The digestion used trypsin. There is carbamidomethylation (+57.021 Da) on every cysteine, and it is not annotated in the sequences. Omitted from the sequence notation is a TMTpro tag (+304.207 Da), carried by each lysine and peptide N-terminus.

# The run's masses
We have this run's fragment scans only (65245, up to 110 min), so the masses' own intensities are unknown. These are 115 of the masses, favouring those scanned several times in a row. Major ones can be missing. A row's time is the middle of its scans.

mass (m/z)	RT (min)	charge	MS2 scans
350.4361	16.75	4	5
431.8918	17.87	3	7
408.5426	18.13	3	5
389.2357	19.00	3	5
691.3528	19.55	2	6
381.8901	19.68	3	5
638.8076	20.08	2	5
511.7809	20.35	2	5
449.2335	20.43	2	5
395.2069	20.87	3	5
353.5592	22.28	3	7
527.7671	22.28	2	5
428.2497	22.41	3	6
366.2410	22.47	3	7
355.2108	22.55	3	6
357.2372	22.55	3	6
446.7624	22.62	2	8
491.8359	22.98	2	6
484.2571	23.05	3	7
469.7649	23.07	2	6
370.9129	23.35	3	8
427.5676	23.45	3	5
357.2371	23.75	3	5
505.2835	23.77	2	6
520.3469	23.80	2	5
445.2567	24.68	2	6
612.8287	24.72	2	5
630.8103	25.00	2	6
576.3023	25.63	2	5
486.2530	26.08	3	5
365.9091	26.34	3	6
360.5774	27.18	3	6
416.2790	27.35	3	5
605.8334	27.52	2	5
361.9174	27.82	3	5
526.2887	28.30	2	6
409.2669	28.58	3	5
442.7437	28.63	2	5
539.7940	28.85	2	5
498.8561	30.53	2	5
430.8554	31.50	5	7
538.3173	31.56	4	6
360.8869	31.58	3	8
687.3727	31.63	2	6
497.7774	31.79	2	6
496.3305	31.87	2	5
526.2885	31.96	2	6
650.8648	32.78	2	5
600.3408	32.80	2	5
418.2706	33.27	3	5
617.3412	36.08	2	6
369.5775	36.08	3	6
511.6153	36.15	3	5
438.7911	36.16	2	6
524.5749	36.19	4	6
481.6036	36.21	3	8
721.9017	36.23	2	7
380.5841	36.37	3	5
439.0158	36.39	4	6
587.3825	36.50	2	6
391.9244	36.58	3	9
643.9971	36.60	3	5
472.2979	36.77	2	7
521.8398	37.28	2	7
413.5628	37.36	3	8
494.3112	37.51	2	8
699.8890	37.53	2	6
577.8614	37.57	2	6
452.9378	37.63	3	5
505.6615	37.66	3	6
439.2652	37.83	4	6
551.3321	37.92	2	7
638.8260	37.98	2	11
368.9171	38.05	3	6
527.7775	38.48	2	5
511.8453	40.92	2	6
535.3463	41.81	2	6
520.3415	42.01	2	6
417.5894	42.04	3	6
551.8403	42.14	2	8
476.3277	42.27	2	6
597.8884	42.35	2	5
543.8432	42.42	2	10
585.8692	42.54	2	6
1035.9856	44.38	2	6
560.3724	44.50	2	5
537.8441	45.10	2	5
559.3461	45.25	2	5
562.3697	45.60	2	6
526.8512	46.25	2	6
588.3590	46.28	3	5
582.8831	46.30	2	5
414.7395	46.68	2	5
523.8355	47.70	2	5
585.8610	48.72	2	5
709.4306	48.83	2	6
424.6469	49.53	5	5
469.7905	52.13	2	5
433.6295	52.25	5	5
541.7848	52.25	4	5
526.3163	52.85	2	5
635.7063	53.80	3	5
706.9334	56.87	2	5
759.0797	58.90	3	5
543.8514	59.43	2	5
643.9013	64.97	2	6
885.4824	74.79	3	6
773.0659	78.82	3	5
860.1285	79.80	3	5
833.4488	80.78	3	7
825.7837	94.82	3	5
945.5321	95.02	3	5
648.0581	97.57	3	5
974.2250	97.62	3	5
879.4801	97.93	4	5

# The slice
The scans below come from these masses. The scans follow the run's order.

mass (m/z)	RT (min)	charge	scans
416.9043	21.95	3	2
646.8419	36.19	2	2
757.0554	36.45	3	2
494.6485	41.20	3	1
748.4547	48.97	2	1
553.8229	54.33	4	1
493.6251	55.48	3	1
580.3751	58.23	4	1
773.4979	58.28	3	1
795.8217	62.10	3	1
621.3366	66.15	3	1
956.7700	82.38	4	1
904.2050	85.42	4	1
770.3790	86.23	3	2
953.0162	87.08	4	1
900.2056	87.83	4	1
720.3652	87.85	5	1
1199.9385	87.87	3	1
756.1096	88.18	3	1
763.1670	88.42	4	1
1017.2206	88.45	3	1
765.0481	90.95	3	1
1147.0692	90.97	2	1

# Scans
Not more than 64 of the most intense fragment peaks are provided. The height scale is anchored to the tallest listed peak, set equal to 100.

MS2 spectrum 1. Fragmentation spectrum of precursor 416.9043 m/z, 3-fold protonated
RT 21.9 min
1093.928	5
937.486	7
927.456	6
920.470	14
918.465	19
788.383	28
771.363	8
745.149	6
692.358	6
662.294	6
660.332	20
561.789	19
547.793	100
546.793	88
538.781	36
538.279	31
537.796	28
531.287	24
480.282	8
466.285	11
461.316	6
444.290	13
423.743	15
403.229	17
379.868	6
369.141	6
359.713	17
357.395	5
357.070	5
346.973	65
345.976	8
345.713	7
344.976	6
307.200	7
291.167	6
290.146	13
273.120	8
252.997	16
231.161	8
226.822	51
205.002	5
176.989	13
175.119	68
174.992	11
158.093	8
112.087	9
Leading candidate: RQEQLDR, firm, 98%
Ion assignments: 112.087 = Imm-R-NH3, 158.093 = y1-NH3, 175.119 = y1, 231.161 = b1++, 273.120 = y2-NH3, 290.146 = y2, 359.713 = b3++, 403.229 = y3, 423.743 = b4++, 461.316 = b1, 480.282 = b5++, 531.287 = y4, 537.796 = b6++, 660.332 = y5, 771.363 = y6-NH3, 788.383 = y6

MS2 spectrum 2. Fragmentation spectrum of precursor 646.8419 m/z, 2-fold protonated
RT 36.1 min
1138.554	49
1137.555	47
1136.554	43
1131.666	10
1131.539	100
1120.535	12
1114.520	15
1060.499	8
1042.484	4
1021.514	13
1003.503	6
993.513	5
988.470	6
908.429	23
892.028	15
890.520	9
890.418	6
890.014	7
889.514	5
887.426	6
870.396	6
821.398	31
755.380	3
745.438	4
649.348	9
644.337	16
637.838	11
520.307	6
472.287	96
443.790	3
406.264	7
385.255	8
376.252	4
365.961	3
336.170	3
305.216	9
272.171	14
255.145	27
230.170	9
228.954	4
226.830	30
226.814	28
Leading candidate: TNEGDSLPR, firm, 99%
Ion assignments: 255.145 = y2-NH3, 272.171 = y2, 305.216 = tag ion, 385.255 = y3, 406.264 = b1, 472.287 = y4, 520.307 = b2, 637.838 = prec-H2O++, 644.337 = y6, 649.348 = b3, 821.398 = b5, 870.396 = y8-NH3, 887.426 = y8, 890.418 = b6-H2O, 908.429 = b6, 993.513 = a7, 1003.503 = b7-H2O, 1021.514 = b7

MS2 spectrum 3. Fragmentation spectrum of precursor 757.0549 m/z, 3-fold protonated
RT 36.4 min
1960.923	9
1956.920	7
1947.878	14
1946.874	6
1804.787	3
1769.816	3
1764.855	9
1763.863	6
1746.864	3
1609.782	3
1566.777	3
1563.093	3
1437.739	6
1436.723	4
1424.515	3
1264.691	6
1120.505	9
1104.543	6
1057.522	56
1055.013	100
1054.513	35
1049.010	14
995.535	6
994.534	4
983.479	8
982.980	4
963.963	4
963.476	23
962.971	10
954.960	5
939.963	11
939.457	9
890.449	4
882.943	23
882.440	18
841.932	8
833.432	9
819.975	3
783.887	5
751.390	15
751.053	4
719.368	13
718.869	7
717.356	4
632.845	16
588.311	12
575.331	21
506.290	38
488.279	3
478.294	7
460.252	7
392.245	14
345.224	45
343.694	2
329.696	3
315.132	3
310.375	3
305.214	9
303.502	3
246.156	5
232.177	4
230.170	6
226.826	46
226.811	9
Leading candidate: SNPTEGDDKEQDVAR, firm, 99%
Ion assignments: 246.156 = y2, 305.214 = tag ion, 345.224 = y3, 392.245 = b1, 460.252 = y4, 478.294 = a2, 488.279 = b2-H2O, 506.290 = b2, 575.331 = y7++, 588.311 = y5, 632.845 = y8++, 717.356 = y6, 718.869 = y10++, 751.053 = prec-H2O+++, 833.432 = b5, 882.440 = y13++, 882.943 = y13++ iso1, 890.449 = b6, 939.457 = y14++, 939.963 = y14++ iso1, 962.971 = b12++, 963.476 = b12++ iso1, 1120.505 = b8, 1264.691 = y8, 1436.723 = y10, 1746.864 = y13-NH3, 1763.863 = y13, 1764.855 = y13 iso1

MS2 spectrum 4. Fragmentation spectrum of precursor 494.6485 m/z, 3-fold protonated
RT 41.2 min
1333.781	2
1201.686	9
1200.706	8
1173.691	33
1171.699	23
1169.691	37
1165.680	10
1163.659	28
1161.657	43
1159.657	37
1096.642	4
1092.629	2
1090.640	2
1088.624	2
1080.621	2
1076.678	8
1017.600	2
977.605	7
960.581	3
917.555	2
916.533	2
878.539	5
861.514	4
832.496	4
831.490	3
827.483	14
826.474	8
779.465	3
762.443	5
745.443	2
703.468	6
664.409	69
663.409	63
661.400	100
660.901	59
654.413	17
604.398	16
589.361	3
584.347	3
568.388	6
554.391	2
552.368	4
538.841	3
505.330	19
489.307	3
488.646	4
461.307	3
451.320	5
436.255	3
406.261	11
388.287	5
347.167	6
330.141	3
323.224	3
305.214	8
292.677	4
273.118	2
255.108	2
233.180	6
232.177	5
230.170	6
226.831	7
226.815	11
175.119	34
Leading candidate: TVVVKGDR, firm, 99%
Ion assignments: 175.119 = y1, 273.118 = y2-NH3, 305.214 = tag ion, 330.141 = y3-NH3, 347.167 = y3, 406.261 = b1, 488.646 = prec-H2O+++, 489.307 = y6++, 505.330 = b2, 538.841 = y7++, 568.388 = b5++, 604.398 = b3, 654.413 = b7++, 703.468 = b4, 762.443 = y4-NH3, 779.465 = y4, 861.514 = y5-NH3, 878.539 = y5, 960.581 = y6-NH3, 977.605 = y6, 1076.678 = y7

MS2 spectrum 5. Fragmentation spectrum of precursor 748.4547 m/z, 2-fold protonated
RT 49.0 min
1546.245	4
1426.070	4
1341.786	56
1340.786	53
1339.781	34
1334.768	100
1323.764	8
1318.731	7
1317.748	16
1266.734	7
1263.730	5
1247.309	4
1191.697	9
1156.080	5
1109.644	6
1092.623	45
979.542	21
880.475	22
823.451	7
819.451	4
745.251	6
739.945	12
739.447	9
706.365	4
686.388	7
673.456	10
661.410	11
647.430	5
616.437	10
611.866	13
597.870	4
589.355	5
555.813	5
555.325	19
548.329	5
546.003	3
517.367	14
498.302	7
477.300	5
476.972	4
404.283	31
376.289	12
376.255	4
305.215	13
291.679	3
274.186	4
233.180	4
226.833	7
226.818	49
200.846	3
Leading candidate: VIVGHGQNLVR, firm, 99%
Ion assignments: 274.186 = y2, 305.215 = tag ion, 376.289 = a1, 404.283 = b1, 498.302 = b7++, 517.367 = b2, 555.325 = b8++, 611.866 = b9++, 616.437 = b3, 661.410 = b10++, 673.456 = b4, 686.388 = y6, 739.447 = prec-H2O++, 739.945 = prec-NH3++, 823.451 = y7, 880.475 = y8, 979.542 = y9, 1092.623 = y10, 1109.644 = b8

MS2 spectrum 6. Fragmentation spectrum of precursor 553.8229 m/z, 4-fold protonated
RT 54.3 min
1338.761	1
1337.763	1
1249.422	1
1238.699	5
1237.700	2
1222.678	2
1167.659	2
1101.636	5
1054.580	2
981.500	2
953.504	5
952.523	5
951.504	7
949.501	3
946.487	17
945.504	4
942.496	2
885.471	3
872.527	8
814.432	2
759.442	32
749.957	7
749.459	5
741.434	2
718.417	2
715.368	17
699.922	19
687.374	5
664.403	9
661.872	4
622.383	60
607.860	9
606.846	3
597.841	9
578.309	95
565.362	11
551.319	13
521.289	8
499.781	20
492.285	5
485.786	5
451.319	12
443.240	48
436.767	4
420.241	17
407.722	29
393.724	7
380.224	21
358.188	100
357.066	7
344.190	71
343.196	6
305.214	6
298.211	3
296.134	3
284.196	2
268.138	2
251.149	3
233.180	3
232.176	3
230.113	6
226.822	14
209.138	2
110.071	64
Leading candidate: DTGHVAIITQLHGNK, firm, 99%
Ion assignments: 110.071 = Imm-H, 230.113 = int TQ, 251.149 = int LH, 284.196 = int VAI, 296.134 = int TGH, 298.211 = int AII, 305.214 = tag ion, 343.196 = int ITQ, 358.188 = b4++, 380.224 = y4++, 407.722 = b5++, 420.241 = b1, 436.767 = y5++, 443.240 = b6++, 451.319 = y1, 492.285 = y6-NH3++, 499.781 = b7++, 521.289 = b2, 551.319 = y7++, 565.362 = y2, 578.309 = b3, 597.841 = b9-H2O++, 606.846 = b9++, 607.860 = y8++, 622.383 = y3, 661.872 = b10-H2O++, 664.403 = y9++, 687.374 = a4, 699.922 = y10++, 715.368 = b4, 718.417 = b11-H2O++, 741.434 = y4-H2O, 749.459 = y11++, 749.957 = y11++ iso1, 759.442 = y4, 814.432 = b5, 872.527 = y5, 885.471 = b6, 1101.636 = y7

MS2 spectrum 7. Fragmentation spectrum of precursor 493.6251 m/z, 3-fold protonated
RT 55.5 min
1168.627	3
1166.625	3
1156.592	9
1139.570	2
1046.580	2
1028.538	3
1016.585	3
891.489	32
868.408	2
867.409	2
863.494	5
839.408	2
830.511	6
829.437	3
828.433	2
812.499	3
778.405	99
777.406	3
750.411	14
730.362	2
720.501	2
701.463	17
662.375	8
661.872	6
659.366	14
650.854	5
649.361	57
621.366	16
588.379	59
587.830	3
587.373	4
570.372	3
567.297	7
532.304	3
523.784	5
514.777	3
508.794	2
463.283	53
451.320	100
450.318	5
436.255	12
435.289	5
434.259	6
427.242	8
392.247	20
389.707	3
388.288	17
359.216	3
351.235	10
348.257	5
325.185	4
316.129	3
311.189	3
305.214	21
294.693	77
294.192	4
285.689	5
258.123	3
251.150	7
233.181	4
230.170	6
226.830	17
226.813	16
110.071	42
Leading candidate: SAWELHK, firm, 99%
Ion assignments: 110.071 = Imm-H, 251.150 = int LH, 258.123 = int AW, 294.693 = y2++, 305.214 = tag ion, 316.129 = int WE, 351.235 = y3++, 392.247 = b1, 435.289 = a2, 451.320 = y1, 463.283 = b2, 508.794 = y5++, 514.777 = b6++, 570.372 = y2-H2O, 588.379 = y2, 621.366 = a3, 649.361 = b3, 701.463 = y3, 750.411 = a4, 778.405 = b4, 812.499 = y4-H2O, 830.511 = y4, 863.494 = a5, 891.489 = b5, 1016.585 = y5

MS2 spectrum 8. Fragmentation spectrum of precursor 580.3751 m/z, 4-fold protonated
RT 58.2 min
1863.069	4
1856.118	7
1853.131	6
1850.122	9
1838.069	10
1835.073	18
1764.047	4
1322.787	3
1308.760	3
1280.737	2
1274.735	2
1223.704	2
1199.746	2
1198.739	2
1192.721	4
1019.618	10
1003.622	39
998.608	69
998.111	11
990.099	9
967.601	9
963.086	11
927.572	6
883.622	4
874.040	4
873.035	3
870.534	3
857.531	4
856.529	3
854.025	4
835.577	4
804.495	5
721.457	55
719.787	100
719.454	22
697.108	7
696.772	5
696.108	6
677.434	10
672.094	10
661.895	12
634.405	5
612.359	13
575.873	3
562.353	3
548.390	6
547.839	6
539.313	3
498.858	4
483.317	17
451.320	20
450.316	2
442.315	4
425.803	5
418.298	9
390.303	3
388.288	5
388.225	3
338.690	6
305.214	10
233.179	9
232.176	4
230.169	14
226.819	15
Leading candidate: LKDEEVLKK, fair, 80%; else LKDEEVIKK, speculative, 15%
Ion assignments (top candidate): 305.214 = tag ion, 390.303 = a1, 418.298 = b1, 425.803 = b2++, 442.315 = y2++, 451.320 = y1, 483.317 = b3++, 498.858 = y3++, 547.839 = b4++, 548.390 = y4++, 575.873 = prec-H2O++++, 612.359 = b5++, 634.405 = y8+++, 661.895 = b6++, 677.434 = y6++, 883.622 = y2, 1223.704 = b5, 1322.787 = b6

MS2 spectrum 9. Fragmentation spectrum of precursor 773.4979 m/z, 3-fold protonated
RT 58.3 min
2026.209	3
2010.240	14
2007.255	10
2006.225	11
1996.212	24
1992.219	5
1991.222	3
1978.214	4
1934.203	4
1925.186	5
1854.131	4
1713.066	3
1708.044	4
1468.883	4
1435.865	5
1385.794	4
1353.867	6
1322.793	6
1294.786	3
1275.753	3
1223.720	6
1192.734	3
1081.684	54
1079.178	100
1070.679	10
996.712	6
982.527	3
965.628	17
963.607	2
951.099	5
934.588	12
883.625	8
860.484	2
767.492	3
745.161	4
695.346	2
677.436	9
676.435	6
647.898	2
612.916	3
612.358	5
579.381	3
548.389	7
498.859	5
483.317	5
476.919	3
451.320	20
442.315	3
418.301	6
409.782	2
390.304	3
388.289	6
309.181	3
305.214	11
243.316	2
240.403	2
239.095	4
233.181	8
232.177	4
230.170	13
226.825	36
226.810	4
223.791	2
Leading candidate: LKDEEVLKK, fair, 80%; else LKDEEVIKK, speculative, 15%
Ion assignments (top candidate): 305.214 = tag ion, 390.304 = a1, 418.301 = b1, 442.315 = y2++, 451.320 = y1, 483.317 = b3++, 498.859 = y3++, 548.389 = y4++, 612.358 = b5++, 612.916 = y5++, 677.436 = y6++, 767.492 = prec-H2O+++, 883.625 = y2, 934.588 = b8++, 951.099 = y8++, 965.628 = b3, 996.712 = y3, 1223.720 = b5, 1294.786 = a6, 1322.793 = b6, 1353.867 = y6, 1435.865 = b7, 1468.883 = y7

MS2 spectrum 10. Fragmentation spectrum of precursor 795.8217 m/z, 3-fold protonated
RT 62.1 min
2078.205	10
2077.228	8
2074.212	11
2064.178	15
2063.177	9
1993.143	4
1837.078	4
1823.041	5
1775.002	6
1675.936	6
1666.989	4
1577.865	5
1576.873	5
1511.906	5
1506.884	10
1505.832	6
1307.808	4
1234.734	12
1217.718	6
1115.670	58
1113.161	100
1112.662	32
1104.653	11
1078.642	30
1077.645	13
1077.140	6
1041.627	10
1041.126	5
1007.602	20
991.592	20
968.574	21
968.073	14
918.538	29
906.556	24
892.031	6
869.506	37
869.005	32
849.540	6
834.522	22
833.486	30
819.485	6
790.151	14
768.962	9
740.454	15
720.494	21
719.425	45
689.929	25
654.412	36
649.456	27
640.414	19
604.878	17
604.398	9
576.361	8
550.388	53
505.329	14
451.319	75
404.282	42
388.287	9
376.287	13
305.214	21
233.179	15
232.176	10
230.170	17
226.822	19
Leading candidate: VTVDKGVATGEAVVK, firm, 99%
Ion assignments: 305.214 = tag ion, 376.287 = a1, 404.282 = b1, 451.319 = y1, 505.329 = b2, 550.388 = y2, 576.361 = b5++, 604.398 = b3, 604.878 = b6++, 649.456 = y3, 654.412 = b7++, 689.929 = b8++, 719.425 = b4, 720.494 = y4, 740.454 = b9++, 768.962 = b10++, 790.151 = prec-NH3+++, 833.486 = b11++, 849.540 = y5, 869.005 = b12++, 869.506 = b12++ iso1, 906.556 = y6, 918.538 = b13++, 968.073 = b14++, 968.574 = b14++ iso1, 991.592 = y14++, 1007.602 = y7, 1078.642 = y8, 1234.734 = y10, 1307.808 = b7

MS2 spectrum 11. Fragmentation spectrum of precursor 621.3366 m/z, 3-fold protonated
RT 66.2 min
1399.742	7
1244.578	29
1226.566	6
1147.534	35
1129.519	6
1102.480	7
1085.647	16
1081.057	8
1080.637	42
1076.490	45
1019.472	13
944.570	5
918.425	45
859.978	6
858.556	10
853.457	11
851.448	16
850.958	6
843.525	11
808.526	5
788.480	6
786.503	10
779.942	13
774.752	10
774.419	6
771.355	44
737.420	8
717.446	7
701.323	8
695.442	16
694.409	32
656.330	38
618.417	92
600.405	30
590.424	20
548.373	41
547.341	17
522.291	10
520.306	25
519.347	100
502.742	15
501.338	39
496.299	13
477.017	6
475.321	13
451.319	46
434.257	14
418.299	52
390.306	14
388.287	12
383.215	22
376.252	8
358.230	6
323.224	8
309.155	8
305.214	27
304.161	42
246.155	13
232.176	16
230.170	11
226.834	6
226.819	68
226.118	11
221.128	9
Leading candidate: ITVPAGTFDCIHAR, firm, 99%
Ion assignments: 226.118 = int PAG, 246.155 = y2, 305.214 = tag ion, 383.215 = y3, 390.306 = a1, 418.299 = b1, 496.299 = y4, 501.338 = b2-H2O, 519.347 = b2, 590.424 = a3, 600.405 = b3-H2O, 618.417 = b3, 656.330 = y5, 771.355 = y6, 786.503 = b5, 843.525 = b6, 918.425 = y7, 944.570 = b7, 1019.472 = y8, 1076.490 = y9, 1129.519 = y10-H2O, 1147.534 = y10, 1226.566 = y11-H2O, 1244.578 = y11

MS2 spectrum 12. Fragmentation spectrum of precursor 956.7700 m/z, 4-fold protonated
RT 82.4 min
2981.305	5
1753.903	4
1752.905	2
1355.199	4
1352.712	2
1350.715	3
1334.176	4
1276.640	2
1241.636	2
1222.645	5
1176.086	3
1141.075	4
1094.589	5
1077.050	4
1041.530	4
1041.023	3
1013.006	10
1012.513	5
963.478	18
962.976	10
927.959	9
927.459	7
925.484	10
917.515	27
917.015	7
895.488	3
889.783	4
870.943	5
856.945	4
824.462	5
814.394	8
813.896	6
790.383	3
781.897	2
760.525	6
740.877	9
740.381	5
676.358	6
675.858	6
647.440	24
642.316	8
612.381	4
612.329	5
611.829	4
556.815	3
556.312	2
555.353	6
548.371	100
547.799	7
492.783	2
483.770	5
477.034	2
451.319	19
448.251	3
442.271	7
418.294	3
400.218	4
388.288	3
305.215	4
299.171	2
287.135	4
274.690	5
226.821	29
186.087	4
Leading candidate: HIGPDAAQQQEM(+15.99)LNAVGAQSLNALTGQIVPK, firm, 99%
Ion assignments: 186.087 = int NA, 274.690 = y2++, 287.135 = int AQS, 299.171 = int LNA, 305.215 = tag ion, 400.218 = int AQSL, 442.271 = b1, 448.251 = b6++, 451.319 = y1, 483.770 = b7++, 547.799 = b8++, 548.371 = y2, 555.353 = b2, 611.829 = b9++, 612.329 = b9++ iso1, 612.381 = b3, 647.440 = y3, 675.858 = b10++, 676.358 = b10++ iso1, 740.381 = b11++, 740.877 = b11++ iso1, 760.525 = y4, 813.896 = b12++, 814.394 = b12++ iso1, 824.462 = b5, 895.488 = b6, 927.459 = b14++, 927.959 = b14++ iso1, 962.976 = b15++, 963.478 = b15++ iso1, 1012.513 = b16++, 1041.023 = b17++, 1041.530 = b17++ iso1, 1094.589 = b8, 1222.645 = b9, 1350.715 = b10

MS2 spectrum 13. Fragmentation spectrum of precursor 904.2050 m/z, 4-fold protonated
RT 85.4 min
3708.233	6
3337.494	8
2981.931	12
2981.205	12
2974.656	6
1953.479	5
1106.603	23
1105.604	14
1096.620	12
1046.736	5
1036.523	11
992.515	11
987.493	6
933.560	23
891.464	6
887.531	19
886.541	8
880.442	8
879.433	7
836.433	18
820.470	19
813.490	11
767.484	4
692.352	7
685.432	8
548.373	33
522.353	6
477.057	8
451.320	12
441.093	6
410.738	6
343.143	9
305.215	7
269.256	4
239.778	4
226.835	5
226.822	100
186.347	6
Leading candidate: TALTELYGM(+15.99)ENPSSQPMAELWMGAHPK, good, 85%; else something else, speculative, 15%
Ion assignments: 305.215 = tag ion, 451.320 = y1, 548.373 = y2, 685.432 = y3, 813.490 = y5, 820.470 = b5, 836.433 = y12++, 891.464 = y13-H2O++, 933.560 = b6, 987.493 = y15++, 1096.620 = b7

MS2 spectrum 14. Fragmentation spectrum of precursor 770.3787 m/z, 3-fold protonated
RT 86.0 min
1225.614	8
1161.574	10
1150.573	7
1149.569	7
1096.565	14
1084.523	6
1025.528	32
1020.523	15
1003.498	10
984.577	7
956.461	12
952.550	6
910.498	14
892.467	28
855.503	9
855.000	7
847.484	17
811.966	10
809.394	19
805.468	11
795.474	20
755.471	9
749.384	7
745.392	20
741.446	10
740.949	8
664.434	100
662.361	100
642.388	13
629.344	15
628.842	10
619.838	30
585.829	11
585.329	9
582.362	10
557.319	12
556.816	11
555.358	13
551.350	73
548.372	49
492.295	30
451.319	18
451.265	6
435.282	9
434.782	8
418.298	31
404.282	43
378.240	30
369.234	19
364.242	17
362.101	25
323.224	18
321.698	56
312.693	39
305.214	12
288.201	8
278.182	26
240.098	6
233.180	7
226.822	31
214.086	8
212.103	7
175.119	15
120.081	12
Leading candidate: VFIMDDAEQFM(+15.99)PNYLR, firm, 99%
Ion assignments: 120.081 = Imm-F, 175.119 = y1, 288.201 = y2, 305.214 = tag ion, 362.101 = int MDD, 404.282 = b1, 451.265 = y3, 551.350 = b2, 662.361 = y5, 664.434 = b3, 795.474 = b4, 809.394 = y6, 892.467 = y7-CH4SO, 910.498 = b5, 956.461 = y7, 1020.523 = y8-CH4SO, 1025.528 = b6, 1084.523 = y8, 1096.565 = b7, 1149.569 = y9-CH4SO, 1150.573 = y9-CH4SO iso1, 1225.614 = b8

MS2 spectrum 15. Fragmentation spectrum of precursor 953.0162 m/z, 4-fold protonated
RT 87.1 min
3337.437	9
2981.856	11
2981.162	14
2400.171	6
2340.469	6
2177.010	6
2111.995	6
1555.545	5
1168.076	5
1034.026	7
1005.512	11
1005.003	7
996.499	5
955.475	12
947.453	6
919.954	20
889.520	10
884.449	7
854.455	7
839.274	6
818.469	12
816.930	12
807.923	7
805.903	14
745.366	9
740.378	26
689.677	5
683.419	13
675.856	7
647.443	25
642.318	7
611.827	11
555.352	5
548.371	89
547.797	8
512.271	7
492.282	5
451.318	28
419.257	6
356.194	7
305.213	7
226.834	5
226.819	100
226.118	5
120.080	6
Against scan 12, the neutral mass is about 15.02 Da lighter. Recurring here: that scan's b2, b8++, b9++, b10++, b11++, y1, y2 and y3. Shifted by that mass, divided by the ion's charge: scan 12's b14++ to 919.954, b15++ to 955.475, b16++ to 1005.003.
Leading candidate: HIGPDAAQQQEMLN(+0.98)AVGAQSLNALTGQIVPK, good, 85%; else something else, speculative, 15%
Ion assignments: 305.213 = tag ion, 356.194 = int VGAQ, 451.318 = y1, 547.797 = b8++, 548.371 = y2, 555.352 = b2, 611.827 = b9++, 647.443 = y3, 675.856 = b10++, 740.378 = b11++, 805.903 = b12++, 919.954 = b14++, 955.475 = b15++, 996.499 = b16-NH3++, 1005.003 = b16++, 1005.512 = b16++ iso1, 1168.076 = b20-NH3++

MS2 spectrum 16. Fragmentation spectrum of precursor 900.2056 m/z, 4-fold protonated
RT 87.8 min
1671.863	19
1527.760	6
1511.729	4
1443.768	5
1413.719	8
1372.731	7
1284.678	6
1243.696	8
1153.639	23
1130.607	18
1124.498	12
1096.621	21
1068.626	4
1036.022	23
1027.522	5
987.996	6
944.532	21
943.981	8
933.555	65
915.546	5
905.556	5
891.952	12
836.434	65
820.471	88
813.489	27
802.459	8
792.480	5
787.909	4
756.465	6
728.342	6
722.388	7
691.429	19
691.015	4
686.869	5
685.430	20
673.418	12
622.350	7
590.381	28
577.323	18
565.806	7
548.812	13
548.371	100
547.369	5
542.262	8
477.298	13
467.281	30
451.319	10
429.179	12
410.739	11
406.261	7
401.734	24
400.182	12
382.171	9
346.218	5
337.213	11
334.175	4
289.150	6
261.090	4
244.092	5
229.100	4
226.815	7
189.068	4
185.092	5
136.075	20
Relative to scan 13, this peptide measures about 16.00 Da lighter. The peaks in common include scan 13's b5, b6, b7, y1, y2, y3, y5 and y12++.
Leading candidate: TALTELYGMENPSSQPMAELWMGAHPK, firm, 99%
Ion assignments: 136.075 = Imm-Y, 185.092 = int PS, 189.068 = int GM, 229.100 = int PM, 244.092 = int EN, 261.090 = int ME, 334.175 = int LYG, 400.182 = int PSSQ, 406.261 = b1, 429.179 = int PMAE, 451.319 = y1, 477.298 = b2, 542.262 = int PMAEL, 548.371 = y2, 565.806 = y7++, 590.381 = b3, 622.350 = y8++, 673.418 = b4-H2O, 685.430 = y3, 686.869 = y9++, 691.015 = y16+++, 691.429 = b4, 722.388 = y10++, 728.342 = int PMAELW, 756.465 = y4, 787.909 = y11++, 792.480 = a5, 802.459 = b5-H2O, 813.489 = y5, 820.471 = b5, 836.434 = y12++, 891.952 = y13-NH3++, 905.556 = a6, 915.546 = b6-H2O, 933.555 = b6, 943.981 = y14++, 944.532 = y6, 1036.022 = y16++, 1068.626 = a7, 1096.621 = b7, 1130.607 = y7, 1153.639 = b8, 1243.696 = y8, 1284.678 = b9, 1372.731 = y9, 1413.719 = b10, 1443.768 = y10, 1527.760 = b11, 1671.863 = y12

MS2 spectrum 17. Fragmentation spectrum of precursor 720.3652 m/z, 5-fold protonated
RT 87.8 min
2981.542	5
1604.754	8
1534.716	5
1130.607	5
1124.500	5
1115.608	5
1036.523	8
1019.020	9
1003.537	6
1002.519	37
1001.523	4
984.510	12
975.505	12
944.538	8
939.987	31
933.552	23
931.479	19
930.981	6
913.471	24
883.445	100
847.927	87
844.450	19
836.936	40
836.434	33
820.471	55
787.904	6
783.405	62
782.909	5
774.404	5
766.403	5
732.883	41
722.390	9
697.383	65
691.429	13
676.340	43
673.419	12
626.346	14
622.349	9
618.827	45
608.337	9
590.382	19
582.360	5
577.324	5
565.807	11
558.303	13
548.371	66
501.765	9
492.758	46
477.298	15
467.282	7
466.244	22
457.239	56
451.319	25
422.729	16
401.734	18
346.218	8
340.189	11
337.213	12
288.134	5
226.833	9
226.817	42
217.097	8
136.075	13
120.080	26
Same neutral mass as scan 16, at another charge and at about the same time. Recurring here: scan 16's y1, y2, y7, y7++, y8++, y10++, y11++ and y12++.
Leading candidate: TALTELYGMENPSSQPMAELWMGAHPK, firm, 99%
Ion assignments: 136.075 = Imm-Y, 451.319 = y1, 477.298 = b2, 548.371 = y2, 565.807 = y7++, 590.382 = b3, 622.349 = y8++, 673.419 = b4-H2O, 691.429 = b4, 722.390 = y10++, 787.904 = y11++, 820.471 = b5, 836.434 = y12++, 836.936 = y12++ iso1, 933.552 = b6, 1130.607 = y7
Likely co-fragmented peptide: FSSAFSALAETLDNQEEREK (4+, m/z 720.88): 626.346 = b3, 697.383 = b4, 844.450 = b5, 931.479 = b6, 1002.519 = b7, 1115.608 = b8

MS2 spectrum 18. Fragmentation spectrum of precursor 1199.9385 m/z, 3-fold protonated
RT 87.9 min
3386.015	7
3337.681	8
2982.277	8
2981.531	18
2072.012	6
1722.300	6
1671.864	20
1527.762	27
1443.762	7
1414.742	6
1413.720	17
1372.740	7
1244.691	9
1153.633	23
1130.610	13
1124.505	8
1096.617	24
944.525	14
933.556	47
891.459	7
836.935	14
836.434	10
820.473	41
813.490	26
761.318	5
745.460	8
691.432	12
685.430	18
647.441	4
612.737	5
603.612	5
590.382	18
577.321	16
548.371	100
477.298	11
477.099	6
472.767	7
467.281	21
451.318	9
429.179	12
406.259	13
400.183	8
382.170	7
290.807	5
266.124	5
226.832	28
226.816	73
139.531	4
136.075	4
Same neutral mass as scan 16, in a different charge state and at about the same time. Shared peaks include scan 16's y3, y5, y6, y7, y9, y10, y12 and y12++.
Leading candidate: TALTELYGMENPSSQPMAELWMGAHPK, firm, 99%
Ion assignments: 136.075 = Imm-Y, 266.124 = int GAH, 400.183 = int PSSQ, 406.259 = b1, 429.179 = int PMAE, 451.318 = y1, 472.767 = y6++, 477.298 = b2, 548.371 = y2, 590.382 = b3, 685.430 = y3, 691.432 = b4, 813.490 = y5, 820.473 = b5, 836.434 = y12++, 836.935 = y12++ iso1, 891.459 = y13-H2O++, 933.556 = b6, 944.525 = y6, 1096.617 = b7, 1130.610 = y7, 1153.633 = b8, 1372.740 = y9, 1413.720 = b10, 1443.762 = y10, 1527.762 = b11, 1671.864 = y12

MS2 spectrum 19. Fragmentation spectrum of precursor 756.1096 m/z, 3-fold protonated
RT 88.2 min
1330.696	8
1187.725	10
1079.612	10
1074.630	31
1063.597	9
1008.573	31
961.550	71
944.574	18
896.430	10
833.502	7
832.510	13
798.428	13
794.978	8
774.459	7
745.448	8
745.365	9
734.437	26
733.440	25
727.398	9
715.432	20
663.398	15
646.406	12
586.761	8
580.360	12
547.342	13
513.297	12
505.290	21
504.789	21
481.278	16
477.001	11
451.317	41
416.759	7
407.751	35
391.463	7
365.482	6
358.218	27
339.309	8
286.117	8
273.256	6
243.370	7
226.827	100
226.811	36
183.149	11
Leading candidate: IEVSVELIAPIAM(+15.99)EK, firm, 99%
Ion assignments: 451.317 = y1, 504.789 = y6++, 505.290 = y6++ iso1, 547.342 = b2, 580.360 = y2, 646.406 = b3, 663.398 = y3-CH4SO, 715.432 = b4-H2O, 727.398 = y3, 733.440 = b4, 734.437 = y4-CH4SO, 798.428 = y4, 832.510 = b5, 944.574 = y6-CH4SO, 961.550 = b6, 1008.573 = y6, 1074.630 = b7, 1079.612 = y7, 1187.725 = b8

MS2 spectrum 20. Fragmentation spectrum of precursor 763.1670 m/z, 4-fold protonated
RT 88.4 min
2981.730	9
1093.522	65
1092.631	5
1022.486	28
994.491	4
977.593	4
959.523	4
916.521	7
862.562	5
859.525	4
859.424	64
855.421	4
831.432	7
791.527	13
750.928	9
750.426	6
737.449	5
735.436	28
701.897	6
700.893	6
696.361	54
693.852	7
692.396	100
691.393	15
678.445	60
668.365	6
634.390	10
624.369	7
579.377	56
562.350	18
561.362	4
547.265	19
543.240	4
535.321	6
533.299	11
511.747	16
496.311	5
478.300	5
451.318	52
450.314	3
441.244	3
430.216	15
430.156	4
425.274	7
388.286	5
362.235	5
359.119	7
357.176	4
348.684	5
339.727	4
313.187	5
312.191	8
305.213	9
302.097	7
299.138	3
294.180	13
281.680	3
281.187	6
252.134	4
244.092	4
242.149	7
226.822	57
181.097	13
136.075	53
Leading candidate: GNGYYYAPTLLAGALQDDAIVQK, firm, 99%
Ion assignments: 136.075 = Imm-Y, 242.149 = int LQ, 244.092 = int QD, 281.680 = y2-NH3++, 294.180 = int PTL-H2O, 302.097 = int DDA, 305.213 = tag ion, 312.191 = int PTL, 313.187 = int ALQ, 339.727 = y3++, 357.176 = int LQD, 359.119 = int QDD, 362.235 = b1, 425.274 = int PTLL, 430.156 = int QDDA, 451.318 = y1, 496.311 = int PTLLA, 533.299 = b3, 561.362 = y2-H2O, 562.350 = y2-NH3, 579.377 = y2, 668.365 = a4, 678.445 = y3, 696.361 = b4, 791.527 = y4, 831.432 = a5, 859.424 = b5, 862.562 = y5, 977.593 = y6, 994.491 = a6, 1022.486 = b6, 1093.522 = b7

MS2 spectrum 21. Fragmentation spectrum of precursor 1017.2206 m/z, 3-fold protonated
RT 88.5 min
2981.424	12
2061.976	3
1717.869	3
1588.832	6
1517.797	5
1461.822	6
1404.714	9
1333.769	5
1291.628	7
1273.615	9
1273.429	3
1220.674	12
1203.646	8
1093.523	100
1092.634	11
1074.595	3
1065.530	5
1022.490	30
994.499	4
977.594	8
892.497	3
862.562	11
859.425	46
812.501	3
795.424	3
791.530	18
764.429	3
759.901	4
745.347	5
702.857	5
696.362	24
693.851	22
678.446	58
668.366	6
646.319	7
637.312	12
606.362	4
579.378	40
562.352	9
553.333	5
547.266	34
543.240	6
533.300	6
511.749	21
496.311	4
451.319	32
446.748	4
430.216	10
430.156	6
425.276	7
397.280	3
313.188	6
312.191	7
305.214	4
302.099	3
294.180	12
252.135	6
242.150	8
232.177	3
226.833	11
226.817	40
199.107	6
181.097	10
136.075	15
The same neutral mass as scan 20, in a different charge state and at about the same time. The peaks in common include scan 20's b6, b7, y1, y2, y3, y4, y5 and y6.
Leading candidate: GNGYYYAPTLLAGALQDDAIVQK, firm, 99%
Ion assignments: 136.075 = Imm-Y, 181.097 = int PT-H2O, 199.107 = int PT, 242.150 = int LQ, 294.180 = int PTL-H2O, 302.099 = int DDA, 305.214 = tag ion, 312.191 = int PTL, 313.188 = int ALQ, 425.276 = int PTLL, 430.156 = int QDDA, 451.319 = y1, 496.311 = int PTLLA, 533.300 = b3, 553.333 = int PTLLAG, 562.352 = y2-NH3, 579.378 = y2, 668.366 = a4, 678.446 = y3, 696.362 = b4, 791.530 = y4, 859.425 = b5, 862.562 = y5, 977.594 = y6, 994.499 = a6, 1022.490 = b6, 1065.530 = a7, 1093.523 = b7, 1203.646 = y8-NH3, 1220.674 = y8, 1273.615 = b9-H2O, 1291.628 = b9, 1333.769 = y9, 1404.714 = b10, 1461.822 = y11, 1517.797 = b11, 1588.832 = b12

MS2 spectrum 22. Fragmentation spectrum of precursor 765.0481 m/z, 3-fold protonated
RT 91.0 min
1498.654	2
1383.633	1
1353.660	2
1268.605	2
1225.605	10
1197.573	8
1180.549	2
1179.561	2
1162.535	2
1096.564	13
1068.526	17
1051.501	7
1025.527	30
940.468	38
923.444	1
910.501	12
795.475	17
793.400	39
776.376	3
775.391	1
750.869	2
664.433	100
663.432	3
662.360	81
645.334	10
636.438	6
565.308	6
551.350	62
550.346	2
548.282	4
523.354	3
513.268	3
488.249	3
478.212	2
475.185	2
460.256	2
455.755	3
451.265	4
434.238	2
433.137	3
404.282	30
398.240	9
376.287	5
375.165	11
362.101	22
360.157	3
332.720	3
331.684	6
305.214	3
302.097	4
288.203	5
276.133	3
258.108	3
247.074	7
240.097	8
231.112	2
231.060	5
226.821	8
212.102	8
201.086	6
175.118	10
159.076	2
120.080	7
Relative to scan 14, the neutral mass is about 15.99 Da lighter. The peaks in common include that scan's b5, b6, b7, b8, y1, y2, y3 and y5. Moved by the same mass: scan 14's y6 to 793.400, y7 to 940.468, y8 to 1068.526.
Leading candidate: VFIMDDAEQFMPNYLR, firm, 99%
Ion assignments: 120.080 = Imm-F, 175.118 = y1, 201.086 = int AE, 212.102 = int PN, 231.060 = int DD, 240.097 = int EQ-H2O, 247.074 = int MD, 258.108 = int EQ, 276.133 = int QF, 288.203 = y2, 302.097 = int DDA, 305.214 = tag ion, 331.684 = y5++, 360.157 = int IMD, 362.101 = int MDD, 375.165 = int PNY, 376.287 = a1, 404.282 = b1, 433.137 = int MDDA, 434.238 = y3-NH3, 451.265 = y3, 475.185 = int IMDD, 488.249 = int PNYL, 523.354 = a2, 548.282 = y4-NH3, 551.350 = b2, 565.308 = y4, 636.438 = a3, 645.334 = y5-NH3, 662.360 = y5, 664.433 = b3, 776.376 = y6-NH3, 793.400 = y6, 795.475 = b4, 910.501 = b5, 923.444 = y7-NH3, 940.468 = y7, 1025.527 = b6, 1051.501 = y8-NH3, 1068.526 = y8, 1096.564 = b7, 1179.561 = y9-H2O, 1180.549 = y9-NH3, 1197.573 = y9, 1225.605 = b8, 1268.605 = y10, 1353.660 = b9, 1383.633 = y11, 1498.654 = y12

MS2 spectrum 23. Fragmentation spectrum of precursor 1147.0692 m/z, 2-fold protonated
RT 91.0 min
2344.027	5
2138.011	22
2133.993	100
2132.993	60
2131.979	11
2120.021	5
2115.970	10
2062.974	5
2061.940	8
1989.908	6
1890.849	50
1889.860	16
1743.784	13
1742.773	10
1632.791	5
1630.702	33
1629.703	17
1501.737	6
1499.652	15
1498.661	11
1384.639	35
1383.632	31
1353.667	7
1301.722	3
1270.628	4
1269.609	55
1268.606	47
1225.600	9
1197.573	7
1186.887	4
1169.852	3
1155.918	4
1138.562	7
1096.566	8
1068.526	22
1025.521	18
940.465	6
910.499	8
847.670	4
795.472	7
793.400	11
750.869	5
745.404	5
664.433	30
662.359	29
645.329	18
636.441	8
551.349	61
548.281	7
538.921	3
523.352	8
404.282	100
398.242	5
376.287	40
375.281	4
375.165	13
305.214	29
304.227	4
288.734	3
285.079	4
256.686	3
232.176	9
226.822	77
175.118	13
Same neutral mass as scan 22, in a different charge state and at about the same time. Recurring here: scan 22's y5, y6, y7, y8, y9, y10, y11 and y12.
Leading candidate: VFIMDDAEQFMPNYLR, firm, 99%
Ion assignments: 175.118 = y1, 305.214 = tag ion, 375.165 = int PNY, 376.287 = a1, 404.282 = b1, 523.352 = a2, 548.281 = y4-NH3, 551.349 = b2, 636.441 = a3, 645.329 = y5-NH3, 662.359 = y5, 664.433 = b3, 793.400 = y6, 795.472 = b4, 910.499 = b5, 940.465 = y7, 1025.521 = b6, 1068.526 = y8, 1096.566 = b7, 1138.562 = prec-NH3++, 1197.573 = y9, 1225.600 = b8, 1268.606 = y10, 1269.609 = y10 iso1, 1353.667 = b9, 1383.632 = y11, 1384.639 = y11 iso1, 1498.661 = y12, 1499.652 = y12 iso1, 1629.703 = y13, 1630.702 = y13 iso1, 1742.773 = y14, 1743.784 = y14 iso1, 1889.860 = y15

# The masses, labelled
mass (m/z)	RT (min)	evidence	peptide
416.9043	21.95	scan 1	RQEQLDR
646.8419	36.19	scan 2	TNEGDSLPR
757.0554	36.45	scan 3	SNPTEGDDKEQDVAR
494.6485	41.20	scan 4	TVVVKGDR
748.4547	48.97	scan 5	VIVGHGQNLVR
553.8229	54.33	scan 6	DTGHVAIITQLHGNK
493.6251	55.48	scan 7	SAWELHK
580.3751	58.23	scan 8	LKDEEVLKK (I or L uncertain)
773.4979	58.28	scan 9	LKDEEVLKK (I or L uncertain)
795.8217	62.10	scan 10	VTVDKGVATGEAVVK
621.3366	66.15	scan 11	ITVPAGTFDCIHAR
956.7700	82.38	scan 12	HIGPDAAQQQEM(+15.99)LNAVGAQSLNALTGQIVPK
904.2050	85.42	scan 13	TALTELYGM(+15.99)ENPSSQPMAELWMGAHPK
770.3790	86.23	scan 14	VFIMDDAEQFM(+15.99)PNYLR
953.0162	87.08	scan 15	HIGPDAAQQQEMLN(+0.98)AVGAQSLNALTGQIVPK
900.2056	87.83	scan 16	TALTELYGMENPSSQPMAELWMGAHPK
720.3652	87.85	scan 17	TALTELYGMENPSSQPMAELWMGAHPK
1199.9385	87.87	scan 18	TALTELYGMENPSSQPMAELWMGAHPK
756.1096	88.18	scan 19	IEVSVELIAPIAM(+15.99)EK
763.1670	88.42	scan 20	GNGYYYAPTLLAGALQDDAIVQK
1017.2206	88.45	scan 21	GNGYYYAPTLLAGALQDDAIVQK
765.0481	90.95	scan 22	VFIMDDAEQFMPNYLR
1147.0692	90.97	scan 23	VFIMDDAEQFMPNYLR